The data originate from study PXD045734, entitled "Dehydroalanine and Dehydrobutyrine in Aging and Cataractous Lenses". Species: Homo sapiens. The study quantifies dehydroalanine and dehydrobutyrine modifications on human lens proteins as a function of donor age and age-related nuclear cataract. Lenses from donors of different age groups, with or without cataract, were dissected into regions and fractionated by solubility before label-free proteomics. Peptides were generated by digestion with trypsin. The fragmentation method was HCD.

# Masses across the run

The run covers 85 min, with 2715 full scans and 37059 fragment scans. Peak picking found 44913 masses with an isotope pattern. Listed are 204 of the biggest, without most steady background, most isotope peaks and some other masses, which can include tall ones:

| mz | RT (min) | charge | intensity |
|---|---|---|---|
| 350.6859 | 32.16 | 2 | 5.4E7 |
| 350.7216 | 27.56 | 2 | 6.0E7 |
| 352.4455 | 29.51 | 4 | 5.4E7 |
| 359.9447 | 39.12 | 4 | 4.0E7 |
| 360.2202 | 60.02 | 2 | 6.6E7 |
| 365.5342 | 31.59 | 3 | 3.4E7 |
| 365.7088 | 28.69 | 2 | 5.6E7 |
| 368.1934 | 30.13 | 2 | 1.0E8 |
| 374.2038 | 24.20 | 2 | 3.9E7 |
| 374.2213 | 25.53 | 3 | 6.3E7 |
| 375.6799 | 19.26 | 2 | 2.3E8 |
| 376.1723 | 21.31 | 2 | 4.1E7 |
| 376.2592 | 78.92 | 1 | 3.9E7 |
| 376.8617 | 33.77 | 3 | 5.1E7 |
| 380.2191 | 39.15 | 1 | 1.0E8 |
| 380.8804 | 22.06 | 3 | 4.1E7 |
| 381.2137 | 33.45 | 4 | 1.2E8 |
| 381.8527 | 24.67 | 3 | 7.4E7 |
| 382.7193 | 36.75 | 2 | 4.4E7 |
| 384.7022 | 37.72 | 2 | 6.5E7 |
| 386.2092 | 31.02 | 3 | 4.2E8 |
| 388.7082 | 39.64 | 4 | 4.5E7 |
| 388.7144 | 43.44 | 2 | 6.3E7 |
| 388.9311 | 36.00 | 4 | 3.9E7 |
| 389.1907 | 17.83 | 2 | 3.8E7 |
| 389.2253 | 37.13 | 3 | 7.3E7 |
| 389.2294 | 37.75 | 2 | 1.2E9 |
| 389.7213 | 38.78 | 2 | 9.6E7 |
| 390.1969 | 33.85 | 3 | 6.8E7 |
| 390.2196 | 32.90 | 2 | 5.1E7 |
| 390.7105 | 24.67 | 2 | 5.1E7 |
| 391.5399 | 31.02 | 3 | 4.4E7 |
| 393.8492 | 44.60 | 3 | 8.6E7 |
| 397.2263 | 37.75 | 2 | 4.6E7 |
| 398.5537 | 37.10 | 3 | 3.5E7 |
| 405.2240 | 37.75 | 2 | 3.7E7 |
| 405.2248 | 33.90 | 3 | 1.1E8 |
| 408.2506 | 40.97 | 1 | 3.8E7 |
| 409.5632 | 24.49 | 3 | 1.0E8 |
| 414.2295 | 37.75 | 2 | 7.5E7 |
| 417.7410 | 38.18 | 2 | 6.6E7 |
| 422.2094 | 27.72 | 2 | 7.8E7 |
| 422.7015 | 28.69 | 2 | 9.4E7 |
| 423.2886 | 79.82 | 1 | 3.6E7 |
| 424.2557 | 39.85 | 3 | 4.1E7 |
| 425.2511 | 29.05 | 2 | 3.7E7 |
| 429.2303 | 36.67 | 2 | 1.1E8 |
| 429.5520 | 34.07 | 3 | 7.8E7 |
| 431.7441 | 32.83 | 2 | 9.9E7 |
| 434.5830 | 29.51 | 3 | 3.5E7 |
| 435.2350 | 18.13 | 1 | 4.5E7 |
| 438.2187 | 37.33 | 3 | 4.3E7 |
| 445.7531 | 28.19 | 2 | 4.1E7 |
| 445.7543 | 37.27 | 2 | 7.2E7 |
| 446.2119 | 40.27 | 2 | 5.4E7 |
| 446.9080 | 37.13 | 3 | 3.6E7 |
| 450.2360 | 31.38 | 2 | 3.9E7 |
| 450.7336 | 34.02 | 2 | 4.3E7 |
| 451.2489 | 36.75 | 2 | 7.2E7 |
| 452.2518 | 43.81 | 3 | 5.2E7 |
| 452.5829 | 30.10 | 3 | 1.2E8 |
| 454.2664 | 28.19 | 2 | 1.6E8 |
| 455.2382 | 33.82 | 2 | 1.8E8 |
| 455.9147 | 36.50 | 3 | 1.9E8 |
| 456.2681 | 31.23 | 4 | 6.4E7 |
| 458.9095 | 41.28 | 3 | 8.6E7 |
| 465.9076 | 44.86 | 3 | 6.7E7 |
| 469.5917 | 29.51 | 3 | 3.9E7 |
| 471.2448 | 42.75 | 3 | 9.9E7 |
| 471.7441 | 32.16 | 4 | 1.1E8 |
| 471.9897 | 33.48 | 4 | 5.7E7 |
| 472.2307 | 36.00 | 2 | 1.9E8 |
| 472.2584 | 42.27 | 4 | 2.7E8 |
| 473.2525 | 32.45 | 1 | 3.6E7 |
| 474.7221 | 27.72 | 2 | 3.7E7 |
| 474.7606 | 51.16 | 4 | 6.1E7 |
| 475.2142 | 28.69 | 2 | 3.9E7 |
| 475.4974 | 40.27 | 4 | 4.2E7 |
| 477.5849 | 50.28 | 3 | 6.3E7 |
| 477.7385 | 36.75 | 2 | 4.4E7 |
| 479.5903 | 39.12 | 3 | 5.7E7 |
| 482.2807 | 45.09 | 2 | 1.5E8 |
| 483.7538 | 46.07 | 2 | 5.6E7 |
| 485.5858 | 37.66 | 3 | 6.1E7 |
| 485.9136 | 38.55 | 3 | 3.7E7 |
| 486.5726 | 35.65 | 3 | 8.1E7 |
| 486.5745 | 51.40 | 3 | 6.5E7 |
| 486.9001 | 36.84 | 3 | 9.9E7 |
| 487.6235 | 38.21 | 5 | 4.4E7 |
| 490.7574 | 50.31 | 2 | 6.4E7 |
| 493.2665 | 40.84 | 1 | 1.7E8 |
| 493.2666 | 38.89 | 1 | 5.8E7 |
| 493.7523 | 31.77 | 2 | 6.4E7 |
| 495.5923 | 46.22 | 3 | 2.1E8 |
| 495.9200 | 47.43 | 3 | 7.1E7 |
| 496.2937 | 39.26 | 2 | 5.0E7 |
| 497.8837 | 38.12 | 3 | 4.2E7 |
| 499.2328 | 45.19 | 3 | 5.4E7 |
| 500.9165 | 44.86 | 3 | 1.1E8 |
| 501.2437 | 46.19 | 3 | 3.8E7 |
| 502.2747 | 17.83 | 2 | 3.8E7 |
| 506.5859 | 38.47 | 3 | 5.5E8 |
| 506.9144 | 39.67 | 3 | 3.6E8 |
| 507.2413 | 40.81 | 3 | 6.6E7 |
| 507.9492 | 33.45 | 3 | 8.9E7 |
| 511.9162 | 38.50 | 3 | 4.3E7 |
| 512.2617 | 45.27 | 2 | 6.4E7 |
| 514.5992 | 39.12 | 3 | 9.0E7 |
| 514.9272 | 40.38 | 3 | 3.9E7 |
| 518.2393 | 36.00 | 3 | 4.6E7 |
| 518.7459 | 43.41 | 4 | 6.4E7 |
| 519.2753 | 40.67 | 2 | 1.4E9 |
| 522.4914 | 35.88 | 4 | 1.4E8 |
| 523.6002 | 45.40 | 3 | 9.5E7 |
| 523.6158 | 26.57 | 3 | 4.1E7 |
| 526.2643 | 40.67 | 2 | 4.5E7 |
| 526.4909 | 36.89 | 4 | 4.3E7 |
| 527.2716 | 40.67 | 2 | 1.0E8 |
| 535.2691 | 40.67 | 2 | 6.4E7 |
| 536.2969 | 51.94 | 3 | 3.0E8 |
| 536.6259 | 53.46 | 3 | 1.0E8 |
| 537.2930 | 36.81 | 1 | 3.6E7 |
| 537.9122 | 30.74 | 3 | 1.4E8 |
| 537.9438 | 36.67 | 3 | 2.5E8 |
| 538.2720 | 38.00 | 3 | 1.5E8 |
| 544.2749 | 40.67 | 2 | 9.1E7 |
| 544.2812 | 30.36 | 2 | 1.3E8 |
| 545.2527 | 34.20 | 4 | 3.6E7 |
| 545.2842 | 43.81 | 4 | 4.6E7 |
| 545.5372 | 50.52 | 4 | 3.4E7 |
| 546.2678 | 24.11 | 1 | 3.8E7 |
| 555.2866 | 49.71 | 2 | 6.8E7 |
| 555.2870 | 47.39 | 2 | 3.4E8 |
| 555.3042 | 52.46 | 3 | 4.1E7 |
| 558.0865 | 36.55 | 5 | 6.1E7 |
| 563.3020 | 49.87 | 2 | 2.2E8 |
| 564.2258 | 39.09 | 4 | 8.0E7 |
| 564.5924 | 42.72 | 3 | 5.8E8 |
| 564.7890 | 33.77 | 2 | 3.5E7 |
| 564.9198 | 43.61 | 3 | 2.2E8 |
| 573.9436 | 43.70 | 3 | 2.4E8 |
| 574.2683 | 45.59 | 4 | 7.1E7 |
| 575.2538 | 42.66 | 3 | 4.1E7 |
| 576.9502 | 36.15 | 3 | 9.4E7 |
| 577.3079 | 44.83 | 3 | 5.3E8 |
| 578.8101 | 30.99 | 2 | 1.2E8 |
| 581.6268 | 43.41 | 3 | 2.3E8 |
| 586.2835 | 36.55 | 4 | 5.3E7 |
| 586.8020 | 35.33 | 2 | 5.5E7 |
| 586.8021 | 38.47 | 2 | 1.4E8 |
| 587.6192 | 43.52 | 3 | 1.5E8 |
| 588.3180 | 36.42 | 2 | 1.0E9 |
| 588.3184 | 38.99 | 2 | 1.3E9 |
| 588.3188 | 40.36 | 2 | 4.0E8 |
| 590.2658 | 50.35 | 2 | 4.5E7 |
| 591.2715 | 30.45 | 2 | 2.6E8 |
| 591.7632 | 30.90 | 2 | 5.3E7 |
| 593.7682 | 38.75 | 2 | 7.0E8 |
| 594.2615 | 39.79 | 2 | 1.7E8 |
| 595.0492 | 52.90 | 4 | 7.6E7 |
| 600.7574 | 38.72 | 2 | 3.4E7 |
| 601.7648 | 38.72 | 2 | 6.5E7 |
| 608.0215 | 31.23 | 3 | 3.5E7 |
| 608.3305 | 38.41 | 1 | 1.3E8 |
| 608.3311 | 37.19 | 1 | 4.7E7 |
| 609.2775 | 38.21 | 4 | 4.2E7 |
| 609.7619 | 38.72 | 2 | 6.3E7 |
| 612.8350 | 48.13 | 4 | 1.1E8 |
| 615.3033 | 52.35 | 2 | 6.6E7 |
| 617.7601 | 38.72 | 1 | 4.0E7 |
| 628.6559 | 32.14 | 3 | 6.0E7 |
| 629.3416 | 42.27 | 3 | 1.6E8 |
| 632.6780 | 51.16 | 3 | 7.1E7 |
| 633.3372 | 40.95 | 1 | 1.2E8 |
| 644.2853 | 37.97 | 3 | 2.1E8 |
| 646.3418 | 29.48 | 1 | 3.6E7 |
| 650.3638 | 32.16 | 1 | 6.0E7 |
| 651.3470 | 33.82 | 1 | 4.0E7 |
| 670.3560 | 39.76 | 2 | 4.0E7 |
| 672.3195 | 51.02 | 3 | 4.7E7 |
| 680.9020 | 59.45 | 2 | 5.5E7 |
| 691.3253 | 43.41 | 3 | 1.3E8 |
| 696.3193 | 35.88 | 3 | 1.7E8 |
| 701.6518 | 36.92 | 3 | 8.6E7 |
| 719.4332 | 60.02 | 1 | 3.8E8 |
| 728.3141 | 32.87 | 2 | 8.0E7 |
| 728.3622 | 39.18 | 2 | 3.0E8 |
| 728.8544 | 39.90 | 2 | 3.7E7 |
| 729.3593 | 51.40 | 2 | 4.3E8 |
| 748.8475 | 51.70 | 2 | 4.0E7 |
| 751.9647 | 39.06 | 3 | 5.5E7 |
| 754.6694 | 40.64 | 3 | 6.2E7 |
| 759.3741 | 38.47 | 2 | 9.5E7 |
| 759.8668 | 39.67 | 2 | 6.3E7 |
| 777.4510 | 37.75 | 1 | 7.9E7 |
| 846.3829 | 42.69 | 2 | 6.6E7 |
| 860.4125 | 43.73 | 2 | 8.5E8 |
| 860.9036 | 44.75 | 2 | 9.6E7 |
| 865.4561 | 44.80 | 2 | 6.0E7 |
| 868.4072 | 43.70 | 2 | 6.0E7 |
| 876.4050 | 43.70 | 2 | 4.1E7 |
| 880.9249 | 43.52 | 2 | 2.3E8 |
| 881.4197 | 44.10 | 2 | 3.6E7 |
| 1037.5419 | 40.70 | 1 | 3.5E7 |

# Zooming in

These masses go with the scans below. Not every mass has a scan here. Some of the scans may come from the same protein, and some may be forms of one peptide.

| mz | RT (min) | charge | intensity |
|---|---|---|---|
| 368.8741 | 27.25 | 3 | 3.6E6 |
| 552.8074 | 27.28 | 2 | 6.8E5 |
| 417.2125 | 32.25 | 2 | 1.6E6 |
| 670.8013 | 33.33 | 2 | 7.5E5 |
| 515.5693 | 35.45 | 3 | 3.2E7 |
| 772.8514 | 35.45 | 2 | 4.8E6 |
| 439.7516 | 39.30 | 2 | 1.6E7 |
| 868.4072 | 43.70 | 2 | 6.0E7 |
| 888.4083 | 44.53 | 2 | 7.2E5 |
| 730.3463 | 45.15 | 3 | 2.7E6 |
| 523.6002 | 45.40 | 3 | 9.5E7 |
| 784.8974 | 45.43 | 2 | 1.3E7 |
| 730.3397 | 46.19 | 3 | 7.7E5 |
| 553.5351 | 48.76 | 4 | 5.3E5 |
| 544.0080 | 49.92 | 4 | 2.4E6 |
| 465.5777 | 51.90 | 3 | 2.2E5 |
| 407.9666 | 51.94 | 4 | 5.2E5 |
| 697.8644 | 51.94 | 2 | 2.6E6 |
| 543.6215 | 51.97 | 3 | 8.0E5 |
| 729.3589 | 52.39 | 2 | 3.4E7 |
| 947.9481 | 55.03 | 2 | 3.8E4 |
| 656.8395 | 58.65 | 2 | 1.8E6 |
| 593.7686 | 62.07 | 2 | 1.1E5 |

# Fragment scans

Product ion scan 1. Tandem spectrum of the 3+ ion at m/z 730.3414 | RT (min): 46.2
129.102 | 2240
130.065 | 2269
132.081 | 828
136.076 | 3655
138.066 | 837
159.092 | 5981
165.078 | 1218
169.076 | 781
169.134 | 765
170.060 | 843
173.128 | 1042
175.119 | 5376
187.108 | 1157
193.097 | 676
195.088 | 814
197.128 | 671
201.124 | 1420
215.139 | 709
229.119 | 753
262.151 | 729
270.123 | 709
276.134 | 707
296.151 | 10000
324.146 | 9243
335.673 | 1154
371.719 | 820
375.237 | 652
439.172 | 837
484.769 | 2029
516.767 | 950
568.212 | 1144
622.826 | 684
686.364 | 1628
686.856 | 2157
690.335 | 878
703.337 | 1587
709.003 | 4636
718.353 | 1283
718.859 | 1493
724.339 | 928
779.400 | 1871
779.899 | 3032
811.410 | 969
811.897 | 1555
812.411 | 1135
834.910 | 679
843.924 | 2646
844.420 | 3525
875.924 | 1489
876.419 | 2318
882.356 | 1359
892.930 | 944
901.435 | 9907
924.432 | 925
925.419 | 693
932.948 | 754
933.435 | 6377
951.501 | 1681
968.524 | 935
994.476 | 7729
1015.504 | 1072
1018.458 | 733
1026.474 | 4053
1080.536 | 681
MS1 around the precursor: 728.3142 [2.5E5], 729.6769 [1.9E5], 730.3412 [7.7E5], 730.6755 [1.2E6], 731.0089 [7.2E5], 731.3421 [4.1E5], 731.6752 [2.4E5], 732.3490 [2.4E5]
Top candidate: HWN(+0.98)EWGAFQPQ(+0.98)M(+15.99)QSLRR (uncertain); alternatively HWN(+0.98)EWGAFQPQM(+15.99)Q(+0.98)SLRR (uncertain); alternatively HWN(+0.98)EWGAFQP(+15.99)Q(+0.98)MQSLRR (outside chance)
From: Beta-crystallin B1 (CRYBB1, P53674)
Interpreted peaks, taking the likeliest candidate: {"y(1)": 175.119, "y(8)^2": 516.767, "y(12)^2": 718.353, "y(13)^2": 811.410, "y(14)^2": 875.924, "y(15)^2": 933.435, "y(16)^2": 1026.474, "b(2)": 324.146, "b(3)": 439.172, "b(4)": 568.212, "b(7)": 882.356, "y(8)-64": 968.524, "y(8)-17": 1015.504, "y(8)-64^2": 484.769, "y(12)-64^2": 686.364, "y(13)-64^2": 779.400, "y(14)-64^2": 843.924, "y(15)-64^2": 901.435, "y(15)-18^2": 924.432, "y(16)-64^2": 994.476, "a(2)": 296.151, "prec-64^3": 709.003, "prec-18^3": 724.339, "internal-GAF": 276.134, "immonium W": 159.092, "y(12)^2 isotope": 718.859, "y(13)-64^2 isotope": 779.899, "y(14)-64^2 isotope": 844.420, "y(14)^2 isotope": 876.419}

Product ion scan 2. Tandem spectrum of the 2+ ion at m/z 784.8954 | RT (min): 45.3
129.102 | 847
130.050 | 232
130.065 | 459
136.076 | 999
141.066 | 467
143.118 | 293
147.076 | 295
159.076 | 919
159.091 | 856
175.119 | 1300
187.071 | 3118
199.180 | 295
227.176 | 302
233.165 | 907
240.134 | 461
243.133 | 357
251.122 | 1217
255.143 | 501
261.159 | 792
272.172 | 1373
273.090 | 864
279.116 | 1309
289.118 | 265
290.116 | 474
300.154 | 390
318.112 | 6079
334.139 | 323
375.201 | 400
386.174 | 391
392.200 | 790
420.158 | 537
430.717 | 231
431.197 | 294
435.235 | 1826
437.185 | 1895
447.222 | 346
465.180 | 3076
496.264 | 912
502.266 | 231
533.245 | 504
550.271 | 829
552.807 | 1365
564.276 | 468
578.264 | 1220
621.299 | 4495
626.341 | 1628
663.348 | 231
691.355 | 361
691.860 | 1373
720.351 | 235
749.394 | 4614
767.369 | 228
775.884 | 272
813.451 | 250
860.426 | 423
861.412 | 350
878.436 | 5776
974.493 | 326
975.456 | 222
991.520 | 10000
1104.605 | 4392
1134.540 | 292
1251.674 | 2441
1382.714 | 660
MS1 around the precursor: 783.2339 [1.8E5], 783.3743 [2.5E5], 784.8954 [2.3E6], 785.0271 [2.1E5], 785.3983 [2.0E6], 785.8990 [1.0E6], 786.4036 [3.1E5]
Top candidate: GEMFILEKGEYPR (secure)
From: Beta-crystallin B1 (CRYBB1, P53674)
Interpreted peaks: {"y(1)": 175.119, "y(2)": 272.172, "y(3)": 435.235, "y(4)": 564.276, "y(5)": 621.299, "y(6)": 749.394, "y(6)^2": 375.201, "y(7)": 878.436, "y(8)": 991.520, "y(8)^2": 496.264, "y(9)": 1104.605, "y(9)^2": 552.807, "y(10)": 1251.674, "y(10)^2": 626.341, "y(11)": 1382.714, "y(11)^2": 691.860, "b(2)": 187.071, "b(3)": 318.112, "b(4)": 465.180, "b(5)": 578.264, "b(6)": 691.355, "b(10)": 1134.540, "y(2)-17": 255.143, "y(7)-18": 860.426, "y(7)-17": 861.412, "y(7)-18^2": 430.717, "y(8)-17": 974.493, "a(2)": 159.076, "a(3)": 290.116, "a(4)": 437.185, "a(5)": 550.271, "prec-18^2": 775.884, "internal-IL-28": 199.180, "internal-IL": 227.176, "internal-FI-28": 233.165, "internal-LE": 243.133, "internal-MF-28": 251.122, "internal-FI": 261.159, "internal-MF": 279.116, "internal-MFI": 392.200, "immonium Y": 136.076}

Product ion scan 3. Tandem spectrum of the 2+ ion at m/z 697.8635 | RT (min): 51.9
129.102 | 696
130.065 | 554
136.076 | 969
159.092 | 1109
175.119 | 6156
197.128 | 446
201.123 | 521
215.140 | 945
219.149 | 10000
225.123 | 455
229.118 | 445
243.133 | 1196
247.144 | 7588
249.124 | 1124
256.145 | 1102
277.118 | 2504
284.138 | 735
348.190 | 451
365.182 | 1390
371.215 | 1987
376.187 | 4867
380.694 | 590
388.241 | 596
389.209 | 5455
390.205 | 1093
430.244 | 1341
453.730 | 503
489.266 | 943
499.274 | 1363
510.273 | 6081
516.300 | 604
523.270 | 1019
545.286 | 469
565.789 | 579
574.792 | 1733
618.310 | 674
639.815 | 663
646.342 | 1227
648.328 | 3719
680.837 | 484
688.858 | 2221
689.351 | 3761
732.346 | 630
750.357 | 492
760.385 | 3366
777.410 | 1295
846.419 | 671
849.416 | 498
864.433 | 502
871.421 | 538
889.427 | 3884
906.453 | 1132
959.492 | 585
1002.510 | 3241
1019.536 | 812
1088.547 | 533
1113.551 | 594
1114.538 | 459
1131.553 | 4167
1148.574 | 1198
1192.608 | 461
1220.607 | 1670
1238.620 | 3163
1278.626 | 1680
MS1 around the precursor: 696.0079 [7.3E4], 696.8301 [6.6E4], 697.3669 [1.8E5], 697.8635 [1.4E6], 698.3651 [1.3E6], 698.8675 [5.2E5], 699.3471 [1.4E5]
Top candidate: VFELENFQGRR (secure)
From: Beta-crystallin B1 (CRYBB1, P53674)
Interpreted peaks: {"y(1)": 175.119, "y(3)": 388.241, "y(4)": 516.300, "y(6)": 777.410, "y(6)^2": 389.209, "y(7)": 906.453, "y(7)^2": 453.730, "y(8)": 1019.536, "y(8)^2": 510.273, "y(9)": 1148.574, "y(9)^2": 574.792, "y(10)^2": 648.328, "b(2)": 247.144, "b(3)": 376.187, "b(4)": 489.266, "b(5)": 618.310, "b(10)": 1220.607, "y(3)-17": 371.215, "y(4)-17": 499.274, "y(5)-17": 646.342, "y(6)-17": 760.385, "y(6)-17^2": 380.694, "y(7)-17": 889.427, "y(8)-17": 1002.510, "y(9)-17": 1131.553, "y(9)-18^2": 565.789, "y(10)-17": 1278.626, "y(10)-17^2": 639.815, "a(2)": 219.149, "a(3)": 348.190, "a(10)": 1192.608, "prec-18^2": 688.858, "prec-17^2": 689.351, "internal-EL-28": 215.140, "internal-EL-18": 225.123, "internal-EL": 243.133, "internal-FE-28": 249.124, "internal-FE": 277.118, "internal-FEL": 390.205}

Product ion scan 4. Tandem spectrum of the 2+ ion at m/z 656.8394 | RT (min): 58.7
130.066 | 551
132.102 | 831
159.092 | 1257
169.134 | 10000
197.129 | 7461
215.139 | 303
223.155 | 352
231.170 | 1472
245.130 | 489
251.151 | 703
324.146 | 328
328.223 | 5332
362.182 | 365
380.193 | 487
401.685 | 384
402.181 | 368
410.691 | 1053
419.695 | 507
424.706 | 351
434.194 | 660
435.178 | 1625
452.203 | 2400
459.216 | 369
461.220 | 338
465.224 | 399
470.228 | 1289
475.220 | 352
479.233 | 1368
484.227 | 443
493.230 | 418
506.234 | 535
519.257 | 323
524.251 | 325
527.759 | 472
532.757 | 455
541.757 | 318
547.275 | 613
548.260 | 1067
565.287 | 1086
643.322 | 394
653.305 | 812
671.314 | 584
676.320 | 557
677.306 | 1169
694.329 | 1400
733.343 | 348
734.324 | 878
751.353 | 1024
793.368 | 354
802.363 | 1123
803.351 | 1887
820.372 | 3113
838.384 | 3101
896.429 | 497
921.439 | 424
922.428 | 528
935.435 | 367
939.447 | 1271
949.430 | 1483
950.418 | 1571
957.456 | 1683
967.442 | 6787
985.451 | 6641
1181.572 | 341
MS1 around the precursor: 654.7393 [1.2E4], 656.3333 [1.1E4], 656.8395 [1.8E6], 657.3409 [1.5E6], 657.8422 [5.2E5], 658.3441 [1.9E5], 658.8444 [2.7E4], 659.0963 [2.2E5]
Top candidate: QWHLEGSFPVL (secure)
From: Beta-crystallin B1 (CRYBB1, P53674)
Interpreted peaks: {"y(1)": 132.102, "y(2)": 231.170, "y(3)": 328.223, "b(3)": 452.203, "b(4)": 565.287, "b(5)": 694.329, "b(6)": 751.353, "b(7)": 838.384, "b(7)^2": 419.695, "b(8)": 985.451, "b(8)^2": 493.230, "b(9)^2": 541.757, "b(10)": 1181.572, "b(3)-18": 434.194, "b(3)-17": 435.178, "b(4)-18": 547.275, "b(4)-17": 548.260, "b(5)-18": 676.320, "b(5)-17": 677.306, "b(6)-18": 733.343, "b(6)-17": 734.324, "b(7)-18": 820.372, "b(7)-18^2": 410.691, "b(8)-18": 967.442, "b(8)-18^2": 484.227, "a(8)": 957.456, "internal-PV-28": 169.134, "internal-PV": 197.129, "internal-HL-28": 223.155, "internal-FP": 245.130, "internal-HL": 251.151, "internal-WH": 324.146, "internal-HLE-18": 362.182, "internal-HLE": 380.193, "immonium W": 159.092}

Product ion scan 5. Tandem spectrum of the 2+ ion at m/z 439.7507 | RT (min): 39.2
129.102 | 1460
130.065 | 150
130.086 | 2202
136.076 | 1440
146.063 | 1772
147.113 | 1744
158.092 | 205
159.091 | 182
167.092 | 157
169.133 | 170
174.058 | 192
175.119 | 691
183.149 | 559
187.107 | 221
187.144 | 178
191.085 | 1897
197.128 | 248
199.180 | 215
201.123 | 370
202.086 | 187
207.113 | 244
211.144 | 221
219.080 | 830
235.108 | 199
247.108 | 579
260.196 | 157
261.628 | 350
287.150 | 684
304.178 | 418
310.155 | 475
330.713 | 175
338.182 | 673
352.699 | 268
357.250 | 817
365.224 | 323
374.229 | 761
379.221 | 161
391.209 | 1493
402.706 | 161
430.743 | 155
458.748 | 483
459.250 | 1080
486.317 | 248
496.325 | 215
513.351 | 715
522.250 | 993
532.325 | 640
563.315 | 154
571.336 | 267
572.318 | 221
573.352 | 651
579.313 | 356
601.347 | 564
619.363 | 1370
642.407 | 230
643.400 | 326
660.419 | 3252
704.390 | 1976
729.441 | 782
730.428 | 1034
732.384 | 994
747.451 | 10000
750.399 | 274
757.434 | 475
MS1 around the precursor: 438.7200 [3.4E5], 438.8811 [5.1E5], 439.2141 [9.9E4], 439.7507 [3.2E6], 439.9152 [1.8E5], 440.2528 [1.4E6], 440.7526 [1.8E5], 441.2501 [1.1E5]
Top candidate: MSFRPIK (secure)
From: Beta-crystallin B1 (CRYBB1, P53674)
Interpreted peaks: {"y(1)": 147.113, "y(2)": 260.196, "y(3)": 357.250, "y(4)": 513.351, "y(5)": 660.419, "y(5)^2": 330.713, "y(6)": 747.451, "y(6)^2": 374.229, "b(2)": 219.080, "b(4)": 522.250, "b(4)^2": 261.628, "b(5)^2": 310.155, "b(6)": 732.384, "y(1)-18": 129.102, "y(1)-17": 130.086, "y(4)-17": 496.325, "y(6)-18": 729.441, "y(6)-17": 730.428, "y(6)-18^2": 365.224, "a(2)": 191.085, "a(6)": 704.390, "prec-18^2": 430.743, "internal-PI-28": 183.149, "internal-SF-28": 207.113, "internal-PI": 211.144, "internal-SF": 235.108, "internal-FR": 304.178, "internal-SFR": 391.209}

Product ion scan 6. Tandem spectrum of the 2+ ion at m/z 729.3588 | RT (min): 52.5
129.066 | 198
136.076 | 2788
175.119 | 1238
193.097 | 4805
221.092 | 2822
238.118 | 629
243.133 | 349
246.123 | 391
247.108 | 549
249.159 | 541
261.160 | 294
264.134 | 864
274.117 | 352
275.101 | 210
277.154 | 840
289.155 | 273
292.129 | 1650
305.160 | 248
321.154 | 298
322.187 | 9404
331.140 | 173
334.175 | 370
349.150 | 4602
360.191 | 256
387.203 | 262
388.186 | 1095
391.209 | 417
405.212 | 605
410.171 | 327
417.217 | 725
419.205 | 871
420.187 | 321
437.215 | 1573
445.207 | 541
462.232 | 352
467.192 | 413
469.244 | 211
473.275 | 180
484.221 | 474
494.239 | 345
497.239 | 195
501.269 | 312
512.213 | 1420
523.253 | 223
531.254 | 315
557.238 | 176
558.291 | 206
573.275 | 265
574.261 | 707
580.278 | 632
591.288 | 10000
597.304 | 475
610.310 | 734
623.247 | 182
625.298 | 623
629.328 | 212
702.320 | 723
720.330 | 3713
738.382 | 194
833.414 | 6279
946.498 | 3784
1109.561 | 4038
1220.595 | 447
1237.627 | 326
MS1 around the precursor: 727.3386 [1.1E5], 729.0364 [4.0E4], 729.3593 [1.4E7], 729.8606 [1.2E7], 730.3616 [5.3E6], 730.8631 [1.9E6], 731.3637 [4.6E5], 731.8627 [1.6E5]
Top candidate: GYQYLLEPGDFR (secure)
From: Beta-crystallin B1 (CRYBB1, P53674)
Interpreted peaks: {"y(1)": 175.119, "y(2)": 322.187, "y(3)": 437.215, "y(4)": 494.239, "y(5)": 591.288, "y(6)": 720.330, "y(7)": 833.414, "y(8)": 946.498, "y(9)": 1109.561, "y(10)": 1237.627, "b(2)": 221.092, "b(3)": 349.150, "b(4)": 512.213, "b(5)": 625.298, "b(6)": 738.382, "y(2)-17": 305.160, "y(3)-18": 419.205, "y(3)-17": 420.187, "y(5)-18": 573.275, "y(5)-17": 574.261, "y(6)-18": 702.320, "y(10)-17": 1220.595, "y(10)-18^2": 610.310, "b(3)-18": 331.140, "a(2)": 193.097, "a(3)": 321.154, "a(4)": 484.221, "a(5)": 597.304, "internal-LE": 243.133, "internal-YL-28": 249.159, "internal-YQ-28": 264.134, "internal-YL": 277.154, "internal-YQ": 292.129, "internal-QYL": 405.212, "immonium Y": 136.076}

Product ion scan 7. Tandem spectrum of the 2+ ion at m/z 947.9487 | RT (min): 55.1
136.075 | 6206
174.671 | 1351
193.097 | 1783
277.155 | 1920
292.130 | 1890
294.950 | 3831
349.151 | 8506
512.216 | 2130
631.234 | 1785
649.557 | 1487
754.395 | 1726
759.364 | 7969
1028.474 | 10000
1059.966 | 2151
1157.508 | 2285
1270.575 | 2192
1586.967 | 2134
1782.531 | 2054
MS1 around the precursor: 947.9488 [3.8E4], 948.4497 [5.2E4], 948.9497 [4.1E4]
Against scan 6, the neutral mass is about 437.18 Da heavier. The peaks in common include scan 6's b(3) and b(4). Moved by the same mass: scan 6's y(2) to 759.364 (y(5) here), y(5) to 1028.474 (y(8) here), y(6) to 1157.508 (y(9) here), y(7) to 1270.575 (y(10) here).
Top candidate: GYQYLLEPGDFRHWN (probable)
From: Beta-crystallin B1 (CRYBB1, P53674)
Interpreted peaks: {"y(5)": 759.364, "y(8)": 1028.474, "y(9)": 1157.508, "y(10)": 1270.575, "b(3)": 349.151, "b(4)": 512.216, "a(2)": 193.097, "internal-YL": 277.155, "internal-YQ": 292.130, "immonium Y": 136.075}

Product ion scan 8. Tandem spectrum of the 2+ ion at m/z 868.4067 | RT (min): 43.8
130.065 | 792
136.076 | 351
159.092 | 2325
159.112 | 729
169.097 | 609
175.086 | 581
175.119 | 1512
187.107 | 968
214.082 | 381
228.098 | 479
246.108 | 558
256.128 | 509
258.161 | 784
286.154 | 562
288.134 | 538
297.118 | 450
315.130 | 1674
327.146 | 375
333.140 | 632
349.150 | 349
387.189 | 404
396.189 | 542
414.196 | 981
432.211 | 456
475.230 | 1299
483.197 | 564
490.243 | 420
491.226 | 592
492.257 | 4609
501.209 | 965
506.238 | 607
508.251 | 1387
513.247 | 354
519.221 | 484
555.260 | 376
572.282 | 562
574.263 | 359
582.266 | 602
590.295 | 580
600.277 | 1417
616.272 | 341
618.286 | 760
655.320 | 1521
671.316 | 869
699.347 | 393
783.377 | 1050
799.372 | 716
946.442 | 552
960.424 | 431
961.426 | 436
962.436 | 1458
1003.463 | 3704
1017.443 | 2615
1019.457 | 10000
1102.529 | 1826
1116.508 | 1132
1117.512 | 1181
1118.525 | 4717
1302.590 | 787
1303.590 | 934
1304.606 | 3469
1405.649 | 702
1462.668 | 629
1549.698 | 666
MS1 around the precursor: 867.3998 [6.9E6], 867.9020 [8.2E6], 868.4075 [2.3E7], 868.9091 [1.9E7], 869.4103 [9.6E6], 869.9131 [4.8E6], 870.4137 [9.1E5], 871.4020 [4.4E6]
Top candidate: VSSGTWVGYQYP(+15.99)GYR (uncertain)
From: Beta-crystallin B1 (CRYBB1, P53674), if the peptide is right
Interpreted peaks: {"y(1)": 175.119, "y(4)": 508.251, "y(5)": 671.316, "y(6)": 799.372, "y(7)": 962.436, "y(8)": 1019.457, "y(9)": 1118.525, "y(10)": 1304.606, "y(11)": 1405.649, "y(12)": 1462.668, "y(13)": 1549.698, "b(2)": 187.107, "b(5)": 432.211, "b(6)": 618.286, "y(4)-18": 490.243, "y(4)-17": 491.226, "b(2)-18": 169.097, "b(3)-18": 256.128, "b(5)-18": 414.196, "b(6)-18": 600.277, "b(7)-18": 699.347, "a(2)": 159.112, "a(6)": 590.295, "internal-SGT-18": 228.098, "internal-SGT": 246.108, "internal-WV-28": 258.161, "internal-WV": 286.154, "internal-TW": 288.134, "internal-SSGT": 333.140, "internal-GYQ": 349.150, "internal-WVGY": 506.238, "immonium Y": 136.076, "immonium W": 159.092}

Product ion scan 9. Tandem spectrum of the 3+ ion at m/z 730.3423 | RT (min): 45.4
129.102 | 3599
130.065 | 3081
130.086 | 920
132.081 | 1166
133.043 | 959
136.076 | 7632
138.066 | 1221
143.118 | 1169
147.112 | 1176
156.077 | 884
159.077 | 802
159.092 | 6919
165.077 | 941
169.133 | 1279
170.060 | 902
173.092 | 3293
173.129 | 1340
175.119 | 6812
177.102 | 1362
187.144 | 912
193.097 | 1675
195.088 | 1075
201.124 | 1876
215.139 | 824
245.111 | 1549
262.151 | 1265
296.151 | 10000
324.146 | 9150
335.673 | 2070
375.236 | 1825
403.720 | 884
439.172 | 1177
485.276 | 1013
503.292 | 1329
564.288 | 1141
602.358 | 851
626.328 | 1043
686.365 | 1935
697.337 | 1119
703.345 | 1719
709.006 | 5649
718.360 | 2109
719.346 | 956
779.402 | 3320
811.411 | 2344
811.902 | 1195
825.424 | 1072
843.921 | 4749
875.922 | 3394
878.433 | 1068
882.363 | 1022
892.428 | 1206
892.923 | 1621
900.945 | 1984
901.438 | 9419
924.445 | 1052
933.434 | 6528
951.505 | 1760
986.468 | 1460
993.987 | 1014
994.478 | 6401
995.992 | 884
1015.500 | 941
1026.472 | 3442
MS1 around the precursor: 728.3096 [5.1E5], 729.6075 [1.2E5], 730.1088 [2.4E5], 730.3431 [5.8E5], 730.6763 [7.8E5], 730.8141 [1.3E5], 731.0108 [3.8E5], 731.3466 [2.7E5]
Top candidate: HWN(+0.98)EWGAFQPQ(+0.98)M(+15.99)QSLRR (favoured); alternatively HWN(+0.98)EWGAFQPQM(+15.99)Q(+0.98)SLRR (outside chance)
From: Beta-crystallin B1 (CRYBB1, P53674)
Interpreted peaks, taking the likeliest candidate: {"y(1)": 175.119, "y(6)^2": 403.720, "y(12)^2": 718.360, "y(14)^2": 875.922, "y(15)^2": 933.434, "y(16)^2": 1026.472, "b(2)": 324.146, "b(3)": 439.172, "y(8)-17": 1015.500, "y(12)-64^2": 686.365, "y(14)-64^2": 843.921, "y(15)-64^2": 901.438, "y(16)-64^2": 994.478, "a(2)": 296.151, "prec-64^3": 709.006, "immonium W": 159.092}

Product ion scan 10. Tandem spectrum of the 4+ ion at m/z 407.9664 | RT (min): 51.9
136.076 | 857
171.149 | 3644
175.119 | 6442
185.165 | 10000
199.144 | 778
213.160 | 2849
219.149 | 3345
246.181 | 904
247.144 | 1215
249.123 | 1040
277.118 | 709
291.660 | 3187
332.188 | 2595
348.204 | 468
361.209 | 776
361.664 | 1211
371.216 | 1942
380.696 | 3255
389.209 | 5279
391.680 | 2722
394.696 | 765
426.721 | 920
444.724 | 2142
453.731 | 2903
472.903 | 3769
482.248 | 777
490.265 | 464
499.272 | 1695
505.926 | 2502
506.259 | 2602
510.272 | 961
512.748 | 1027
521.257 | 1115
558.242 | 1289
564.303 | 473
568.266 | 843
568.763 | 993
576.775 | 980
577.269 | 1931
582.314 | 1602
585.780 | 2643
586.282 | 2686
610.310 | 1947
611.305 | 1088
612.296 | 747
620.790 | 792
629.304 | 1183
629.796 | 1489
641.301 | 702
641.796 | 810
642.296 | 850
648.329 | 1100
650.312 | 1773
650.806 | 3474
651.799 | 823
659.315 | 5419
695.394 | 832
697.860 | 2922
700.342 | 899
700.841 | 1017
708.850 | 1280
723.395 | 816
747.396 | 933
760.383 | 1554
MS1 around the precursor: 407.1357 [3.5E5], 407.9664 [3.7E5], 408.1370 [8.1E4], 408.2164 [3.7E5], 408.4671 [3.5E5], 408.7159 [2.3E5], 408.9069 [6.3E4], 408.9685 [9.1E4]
Against scan 3, the neutral mass is about 234.12 Da heavier. The two peak together, so the shorter may have broken off the longer in the ion source. The peaks in common include that scan's y(1), y(6)^2, y(7)^2 and y(8)^2. Shifted by that mass: scan 3's b(3) to 610.310 (b(5) here), b(4) to 723.395 (b(6) here).
Top candidate: LVVFELENFQGRR with a sodium ion in place of a proton (+21.982 Da) (unlocalised) (probable)
From: Beta-crystallin B1 (CRYBB1, P53674)
Interpreted peaks: {"y(1)": 175.119, "y(5)^2": 332.188, "y(6)^2": 389.209, "y(7)^2": 453.731, "y(8)^2": 510.272, "y(9)^2": 585.780, "y(10)^2": 659.315, "y(11)^2": 708.850, "y(11)^3": 472.903, "y(12)^3": 505.926, "b(2)": 213.160, "b(5)": 610.310, "b(6)": 723.395, "y(3)-17": 371.216, "y(4)-17": 499.272, "y(6)-17": 760.383, "y(6)-17^2": 380.696, "y(7)-18^2": 444.724, "y(9)-18^2": 576.775, "y(9)-17^2": 577.269, "y(10)-18^2": 650.312, "y(10)-17^2": 650.806, "y(11)-17^2": 700.342, "a(2)": 185.165, "internal-VV-28": 171.149, "internal-VV": 199.144, "internal-VF-28": 219.149, "internal-VF": 247.144, "y(12)^3 isotope": 506.259, "y(9)^2 isotope": 586.282, "y(11)-17^2 isotope": 700.841}

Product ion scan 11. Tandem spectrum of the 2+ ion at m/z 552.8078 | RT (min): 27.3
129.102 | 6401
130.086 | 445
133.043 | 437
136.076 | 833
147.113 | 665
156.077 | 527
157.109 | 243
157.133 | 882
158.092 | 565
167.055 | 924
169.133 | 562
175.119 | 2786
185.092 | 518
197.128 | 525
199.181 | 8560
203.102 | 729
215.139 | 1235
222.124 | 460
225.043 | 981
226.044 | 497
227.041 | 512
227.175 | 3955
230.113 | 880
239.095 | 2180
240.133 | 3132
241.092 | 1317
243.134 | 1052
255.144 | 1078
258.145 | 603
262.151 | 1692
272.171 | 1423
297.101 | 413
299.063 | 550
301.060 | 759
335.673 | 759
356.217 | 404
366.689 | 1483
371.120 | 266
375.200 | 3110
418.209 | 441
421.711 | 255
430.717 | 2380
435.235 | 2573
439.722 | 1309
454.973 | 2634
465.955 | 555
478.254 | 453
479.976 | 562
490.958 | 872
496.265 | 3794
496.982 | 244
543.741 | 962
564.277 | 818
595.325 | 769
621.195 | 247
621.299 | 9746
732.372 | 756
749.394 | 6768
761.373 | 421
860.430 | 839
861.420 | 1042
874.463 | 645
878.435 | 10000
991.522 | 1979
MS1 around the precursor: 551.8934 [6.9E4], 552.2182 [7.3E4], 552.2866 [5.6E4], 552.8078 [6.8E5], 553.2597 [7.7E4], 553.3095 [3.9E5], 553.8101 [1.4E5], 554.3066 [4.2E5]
Against scan 2, this peptide measures about 464.18 Da lighter. Recurring here: that scan's y(3), y(4), y(5), y(6), y(6)^2, y(7), y(8) and y(8)^2. Moved by the same mass: scan 2's b(6) to 227.175 (b(2) here).
Top candidate: ILEKGEYPR (secure)
From: Beta-crystallin B1 (CRYBB1, P53674)
Interpreted peaks: {"y(1)": 175.119, "y(2)": 272.171, "y(3)": 435.235, "y(4)": 564.277, "y(5)": 621.299, "y(6)": 749.394, "y(6)^2": 375.200, "y(7)": 878.435, "y(7)^2": 439.722, "y(8)": 991.522, "y(8)^2": 496.265, "b(2)": 227.175, "b(3)": 356.217, "y(1)-18": 157.109, "y(1)-17": 158.092, "y(2)-17": 255.144, "y(3)-17": 418.209, "y(6)-17": 732.372, "y(6)-17^2": 366.689, "y(7)-18": 860.430, "y(7)-18^2": 430.717, "a(2)": 199.181, "internal-LE-28": 215.139, "internal-EK-18": 240.133, "internal-LE": 243.134, "internal-EK": 258.145, "immonium Y": 136.076}

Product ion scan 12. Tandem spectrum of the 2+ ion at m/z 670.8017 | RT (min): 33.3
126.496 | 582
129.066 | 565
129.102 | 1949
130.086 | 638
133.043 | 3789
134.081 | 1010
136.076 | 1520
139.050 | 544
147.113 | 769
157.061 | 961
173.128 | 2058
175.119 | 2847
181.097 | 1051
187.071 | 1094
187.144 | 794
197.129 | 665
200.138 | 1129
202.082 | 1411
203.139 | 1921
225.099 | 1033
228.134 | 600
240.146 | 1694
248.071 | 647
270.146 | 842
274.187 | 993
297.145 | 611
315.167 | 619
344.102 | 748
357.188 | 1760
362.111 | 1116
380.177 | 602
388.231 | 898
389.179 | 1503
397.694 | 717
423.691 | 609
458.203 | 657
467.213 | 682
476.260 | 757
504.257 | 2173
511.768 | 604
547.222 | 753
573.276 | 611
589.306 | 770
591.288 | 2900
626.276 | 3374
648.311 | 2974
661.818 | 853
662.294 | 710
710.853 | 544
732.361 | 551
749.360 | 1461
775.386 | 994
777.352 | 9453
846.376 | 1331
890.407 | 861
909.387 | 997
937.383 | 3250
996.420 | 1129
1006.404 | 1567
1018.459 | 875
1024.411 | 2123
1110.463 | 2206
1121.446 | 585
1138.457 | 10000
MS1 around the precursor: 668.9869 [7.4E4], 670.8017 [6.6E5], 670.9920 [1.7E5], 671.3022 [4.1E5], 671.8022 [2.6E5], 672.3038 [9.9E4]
Top candidate: RAEFSGEC(+57.02)SNLA (secure)
From: Beta-crystallin B1 (CRYBB1, P53674)
Interpreted peaks: {"y(2)": 203.139, "b(3)": 357.188, "b(4)": 504.257, "b(5)": 591.288, "b(6)": 648.311, "b(7)": 777.352, "b(7)^2": 389.179, "b(8)": 937.383, "b(9)": 1024.411, "b(10)": 1138.457, "b(11)^2": 626.276, "y(5)-17": 547.222, "b(5)-18": 573.276, "b(7)-18^2": 380.177, "b(9)-18": 1006.404, "a(4)": 476.260, "a(7)": 749.360, "a(8)": 909.387, "a(9)": 996.420, "a(10)": 1110.463, "internal-GE": 187.071, "internal-NL-28": 200.138, "internal-SN": 202.082, "internal-NL": 228.134, "internal-C(+57.02)S": 248.071, "internal-SNL": 315.167, "internal-C(+57.02)SN-18": 344.102, "internal-C(+57.02)SN": 362.111, "immonium C(cam)": 133.043}

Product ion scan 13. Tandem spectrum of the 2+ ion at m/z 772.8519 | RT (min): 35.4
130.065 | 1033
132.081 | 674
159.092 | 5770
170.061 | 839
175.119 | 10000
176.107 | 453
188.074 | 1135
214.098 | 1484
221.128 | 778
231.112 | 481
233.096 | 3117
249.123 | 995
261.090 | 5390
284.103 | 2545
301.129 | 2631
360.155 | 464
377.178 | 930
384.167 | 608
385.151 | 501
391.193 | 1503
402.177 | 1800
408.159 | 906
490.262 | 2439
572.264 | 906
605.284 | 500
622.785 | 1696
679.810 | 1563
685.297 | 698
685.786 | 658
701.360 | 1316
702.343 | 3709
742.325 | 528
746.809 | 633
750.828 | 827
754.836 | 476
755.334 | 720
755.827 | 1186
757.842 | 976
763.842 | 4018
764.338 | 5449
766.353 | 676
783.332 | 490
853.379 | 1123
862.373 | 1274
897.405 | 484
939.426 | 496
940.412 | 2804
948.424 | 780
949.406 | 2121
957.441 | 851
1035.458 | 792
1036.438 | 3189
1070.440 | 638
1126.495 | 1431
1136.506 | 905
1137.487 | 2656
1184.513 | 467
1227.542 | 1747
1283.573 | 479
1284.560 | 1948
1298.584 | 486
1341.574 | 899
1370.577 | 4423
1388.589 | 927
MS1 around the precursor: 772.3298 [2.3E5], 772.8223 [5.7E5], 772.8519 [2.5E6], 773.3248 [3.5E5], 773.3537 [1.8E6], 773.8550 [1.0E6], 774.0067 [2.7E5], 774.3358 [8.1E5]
Top candidate: WNTWSSSYRSDR (secure)
From: Beta-crystallin B1 (CRYBB1, P53674)
Interpreted peaks: {"y(1)": 175.119, "y(3)": 377.178, "y(8)": 957.441, "y(9)^2": 572.264, "y(10)^2": 622.785, "y(11)^2": 679.810, "b(2)": 301.129, "b(3)": 402.177, "b(11)": 1370.577, "b(11)^2": 685.786, "y(3)-17": 360.155, "y(6)-17": 766.353, "y(7)-17": 853.379, "y(8)-18": 939.426, "y(8)-17": 940.412, "y(9)-17": 1126.495, "y(10)-17": 1227.542, "y(11)-17": 1341.574, "b(2)-17": 284.103, "b(3)-18": 384.167, "b(3)-17": 385.151, "prec-18^2": 763.842, "prec-17^2": 764.338, "immonium W": 159.092}

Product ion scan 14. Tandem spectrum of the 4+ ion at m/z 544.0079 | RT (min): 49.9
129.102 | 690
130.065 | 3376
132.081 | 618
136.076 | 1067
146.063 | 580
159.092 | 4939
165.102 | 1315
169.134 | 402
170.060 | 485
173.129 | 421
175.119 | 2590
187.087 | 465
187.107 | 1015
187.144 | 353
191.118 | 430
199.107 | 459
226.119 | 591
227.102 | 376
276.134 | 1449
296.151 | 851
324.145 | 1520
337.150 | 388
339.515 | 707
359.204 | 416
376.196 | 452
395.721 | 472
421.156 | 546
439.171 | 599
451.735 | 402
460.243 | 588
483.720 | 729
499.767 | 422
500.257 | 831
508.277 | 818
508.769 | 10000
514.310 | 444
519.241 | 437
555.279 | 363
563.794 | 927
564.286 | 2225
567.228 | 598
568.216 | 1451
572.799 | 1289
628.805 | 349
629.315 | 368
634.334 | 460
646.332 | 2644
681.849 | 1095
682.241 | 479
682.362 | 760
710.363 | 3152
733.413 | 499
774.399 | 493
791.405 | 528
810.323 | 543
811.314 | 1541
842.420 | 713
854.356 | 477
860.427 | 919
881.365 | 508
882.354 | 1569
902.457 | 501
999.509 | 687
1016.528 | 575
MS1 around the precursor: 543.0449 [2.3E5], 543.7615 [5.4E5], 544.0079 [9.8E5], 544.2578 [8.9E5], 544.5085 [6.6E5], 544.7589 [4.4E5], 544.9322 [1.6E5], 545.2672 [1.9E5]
Top candidate: HWN(+0.98)EWGAFQPQ(+0.98)MQSLRR (uncertain); alternatively HWN(+0.98)EWGAFQPQMQ(+0.98)SLRR (uncertain)
From: Beta-crystallin B1 (CRYBB1, P53674)
Interpreted peaks, taking the likeliest candidate: {"y(1)": 175.119, "y(6)^2": 395.721, "y(7)^2": 460.243, "y(8)": 1016.528, "y(8)^2": 508.769, "y(8)^3": 339.515, "y(9)^2": 572.799, "y(10)^2": 646.332, "y(11)^2": 681.849, "y(12)^2": 710.363, "b(2)": 324.145, "b(3)": 439.171, "b(4)": 568.216, "b(6)": 811.314, "b(7)": 882.354, "y(4)-17": 514.310, "y(7)-17": 902.457, "y(8)-17": 999.509, "y(8)-18^2": 499.767, "y(8)-17^2": 500.257, "y(9)-18^2": 563.794, "y(9)-17^2": 564.286, "a(2)": 296.151, "a(7)": 854.356, "internal-PQ(+0.98)-28": 199.107, "internal-QP": 226.119, "internal-PQ(+0.98)": 227.102, "internal-FQ": 276.134, "immonium W": 159.092}

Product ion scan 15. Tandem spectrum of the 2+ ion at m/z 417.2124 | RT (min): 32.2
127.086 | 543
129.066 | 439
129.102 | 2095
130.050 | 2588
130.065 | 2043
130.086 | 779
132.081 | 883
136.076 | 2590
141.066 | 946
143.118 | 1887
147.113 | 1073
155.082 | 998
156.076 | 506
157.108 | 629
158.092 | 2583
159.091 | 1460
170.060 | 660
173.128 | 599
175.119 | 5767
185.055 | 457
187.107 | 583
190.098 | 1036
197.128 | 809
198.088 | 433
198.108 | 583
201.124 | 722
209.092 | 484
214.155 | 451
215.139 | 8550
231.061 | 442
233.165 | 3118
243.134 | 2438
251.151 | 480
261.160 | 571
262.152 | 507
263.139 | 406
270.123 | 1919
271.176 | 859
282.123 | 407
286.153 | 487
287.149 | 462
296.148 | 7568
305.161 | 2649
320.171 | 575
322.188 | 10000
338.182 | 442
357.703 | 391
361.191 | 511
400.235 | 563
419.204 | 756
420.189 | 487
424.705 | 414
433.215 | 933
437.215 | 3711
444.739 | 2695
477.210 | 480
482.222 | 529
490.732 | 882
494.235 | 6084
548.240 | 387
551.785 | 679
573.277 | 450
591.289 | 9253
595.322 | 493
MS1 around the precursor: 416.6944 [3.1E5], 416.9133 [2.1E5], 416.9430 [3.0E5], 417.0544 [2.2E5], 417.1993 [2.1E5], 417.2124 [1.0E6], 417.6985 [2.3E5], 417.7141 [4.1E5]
Relative to scan 6, this peptide measures about 624.29 Da lighter. Recurring here: that scan's y(1), y(2), y(3), y(4) and y(5).
Top candidate: LEPGDFR (secure)
From: Beta-crystallin B1 (CRYBB1, P53674)
Interpreted peaks: {"y(1)": 175.119, "y(2)": 322.188, "y(3)": 437.215, "y(4)": 494.235, "y(5)": 591.289, "y(5)^2": 296.148, "b(2)": 243.134, "y(1)-18": 157.108, "y(1)-17": 158.092, "y(2)-17": 305.161, "y(3)-18": 419.204, "y(3)-17": 420.189, "y(4)-17": 477.210, "y(5)-18": 573.277, "a(2)": 215.139, "internal-PG-28": 127.086, "internal-PG": 155.082}

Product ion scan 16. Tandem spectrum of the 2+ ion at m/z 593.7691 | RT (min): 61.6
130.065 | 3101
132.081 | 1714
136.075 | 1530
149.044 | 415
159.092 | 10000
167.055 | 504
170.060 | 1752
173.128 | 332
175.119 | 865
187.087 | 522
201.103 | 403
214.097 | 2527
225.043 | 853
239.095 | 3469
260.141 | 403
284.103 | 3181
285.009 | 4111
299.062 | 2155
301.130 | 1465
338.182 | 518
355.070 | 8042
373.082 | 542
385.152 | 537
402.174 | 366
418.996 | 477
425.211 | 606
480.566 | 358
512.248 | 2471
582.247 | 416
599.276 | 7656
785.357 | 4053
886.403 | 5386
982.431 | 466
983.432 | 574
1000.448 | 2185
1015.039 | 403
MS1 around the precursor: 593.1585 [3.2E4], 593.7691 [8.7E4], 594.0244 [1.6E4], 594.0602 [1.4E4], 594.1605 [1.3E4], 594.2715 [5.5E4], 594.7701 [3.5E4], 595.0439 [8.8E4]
Relative to scan 13, this peptide measures about 358.17 Da lighter. Shared peaks include scan 13's b(2), b(3) and y(1). Shifted by that mass: that scan's y(8) to 599.276 (y(5) here).
Top candidate: WNTWSSSYR (secure)
From: Beta-crystallin B1 (CRYBB1, P53674)
Interpreted peaks: {"y(1)": 175.119, "y(2)": 338.182, "y(3)": 425.211, "y(4)": 512.248, "y(5)": 599.276, "y(6)": 785.357, "y(7)": 886.403, "y(8)": 1000.448, "b(2)": 301.130, "b(3)": 402.174, "y(5)-17": 582.247, "y(8)-18": 982.431, "b(2)-17": 284.103, "b(3)-17": 385.152, "immonium Y": 136.075, "immonium W": 159.092, "y(8)-18 isotope": 983.432}

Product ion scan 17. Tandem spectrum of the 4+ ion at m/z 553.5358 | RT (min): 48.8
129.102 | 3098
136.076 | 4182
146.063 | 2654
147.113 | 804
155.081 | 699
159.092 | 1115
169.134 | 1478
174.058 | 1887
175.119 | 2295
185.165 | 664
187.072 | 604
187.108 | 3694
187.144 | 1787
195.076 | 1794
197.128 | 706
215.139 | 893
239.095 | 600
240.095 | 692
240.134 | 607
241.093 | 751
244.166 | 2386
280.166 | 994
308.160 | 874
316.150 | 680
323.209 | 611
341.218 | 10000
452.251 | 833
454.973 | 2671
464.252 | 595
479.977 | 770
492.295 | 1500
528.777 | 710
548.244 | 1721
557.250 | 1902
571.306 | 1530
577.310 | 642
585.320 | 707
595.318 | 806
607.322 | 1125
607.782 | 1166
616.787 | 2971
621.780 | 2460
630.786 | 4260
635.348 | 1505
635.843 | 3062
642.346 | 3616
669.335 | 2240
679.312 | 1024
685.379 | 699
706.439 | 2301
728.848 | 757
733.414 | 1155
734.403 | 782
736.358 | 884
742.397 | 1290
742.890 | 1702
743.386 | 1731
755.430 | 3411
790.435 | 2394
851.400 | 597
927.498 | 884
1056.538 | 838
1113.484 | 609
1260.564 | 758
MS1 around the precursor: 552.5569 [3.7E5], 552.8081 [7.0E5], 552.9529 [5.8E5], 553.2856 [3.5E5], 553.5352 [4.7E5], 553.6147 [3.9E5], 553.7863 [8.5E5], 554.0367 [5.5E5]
Top candidate: DKQW(+31.99)HLEGSFPVLATEPPK (favoured)
From: Beta-crystallin B1 (CRYBB1, P53674), if the peptide is right
Interpreted peaks: {"y(1)": 147.113, "y(2)": 244.166, "y(3)": 341.218, "y(5)": 571.306, "y(6)": 642.346, "y(7)": 755.430, "b(9)^2": 557.250, "b(10)": 1260.564, "b(10)^2": 630.786, "b(11)^2": 679.312, "b(12)^2": 728.848, "y(1)-18": 129.102, "y(3)-18": 323.209, "y(4)-18": 452.251, "b(9)-18^2": 548.244, "b(10)-18^2": 621.780, "immonium W": 159.092}

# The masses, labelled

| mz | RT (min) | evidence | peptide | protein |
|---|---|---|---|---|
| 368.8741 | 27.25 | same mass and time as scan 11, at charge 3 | ILEKGEYPR | CRYBB1 |
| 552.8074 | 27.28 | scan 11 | ILEKGEYPR | CRYBB1 |
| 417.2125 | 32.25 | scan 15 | LEPGDFR | CRYBB1 |
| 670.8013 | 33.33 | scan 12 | RAEFSGEC(+57.02)SNLA | CRYBB1 |
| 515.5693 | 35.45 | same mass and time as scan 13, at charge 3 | WNTWSSSYRSDR | CRYBB1 |
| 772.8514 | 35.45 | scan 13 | WNTWSSSYRSDR | CRYBB1 |
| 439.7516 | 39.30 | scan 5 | MSFRPIK | CRYBB1 |
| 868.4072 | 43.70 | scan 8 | VSSGTWVGYQYP(+15.99)GYR (uncertain) | CRYBB1, if the peptide is right |
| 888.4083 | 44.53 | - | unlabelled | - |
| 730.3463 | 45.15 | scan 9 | HWN(+0.98)EWGAFQPQ(+0.98)M(+15.99)QSLRR (site uncertain) | CRYBB1 |
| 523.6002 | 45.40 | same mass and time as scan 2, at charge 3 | GEMFILEKGEYPR | CRYBB1 |
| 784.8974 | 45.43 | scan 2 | GEMFILEKGEYPR | CRYBB1 |
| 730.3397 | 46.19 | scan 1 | HWN(+0.98)EWGAFQPQ(+0.98)M(+15.99)QSLRR (site uncertain) | CRYBB1 |
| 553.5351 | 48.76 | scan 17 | DKQW(+31.99)HLEGSFPVLATEPPK (uncertain) | CRYBB1, if the peptide is right |
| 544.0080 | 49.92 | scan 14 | HWN(+0.98)EWGAFQPQ(+0.98)MQSLRR (site uncertain) | CRYBB1 |
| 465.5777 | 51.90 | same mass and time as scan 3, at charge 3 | VFELENFQGRR | CRYBB1 |
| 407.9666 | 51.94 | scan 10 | LVVFELENFQGRR plus a sodium ion in place of a proton (+21.982 Da), site not determined | CRYBB1 |
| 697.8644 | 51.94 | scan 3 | VFELENFQGRR | CRYBB1 |
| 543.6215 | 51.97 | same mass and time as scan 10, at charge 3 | LVVFELENFQGRR, carrying a sodium ion in place of a proton (+21.982 Da) at an undetermined site | CRYBB1 |
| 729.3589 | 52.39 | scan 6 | GYQYLLEPGDFR | CRYBB1 |
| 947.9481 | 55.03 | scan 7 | GYQYLLEPGDFRHWN | CRYBB1 |
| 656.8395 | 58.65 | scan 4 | QWHLEGSFPVL | CRYBB1 |
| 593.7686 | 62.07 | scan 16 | WNTWSSSYR | CRYBB1 |

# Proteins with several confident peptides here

- Scans 1, 2, 3, 4, 5, 6, 7, 9, 10, 11, 12, 13, 14, 15 and 16: 13 peptides of Beta-crystallin B1 (CRYBB1, P53674). These scans cover residues 61-84, 111-135, 137-143, 203-231 and 236-246 of its 252 residues. Scans 8 and 17 may belong here too.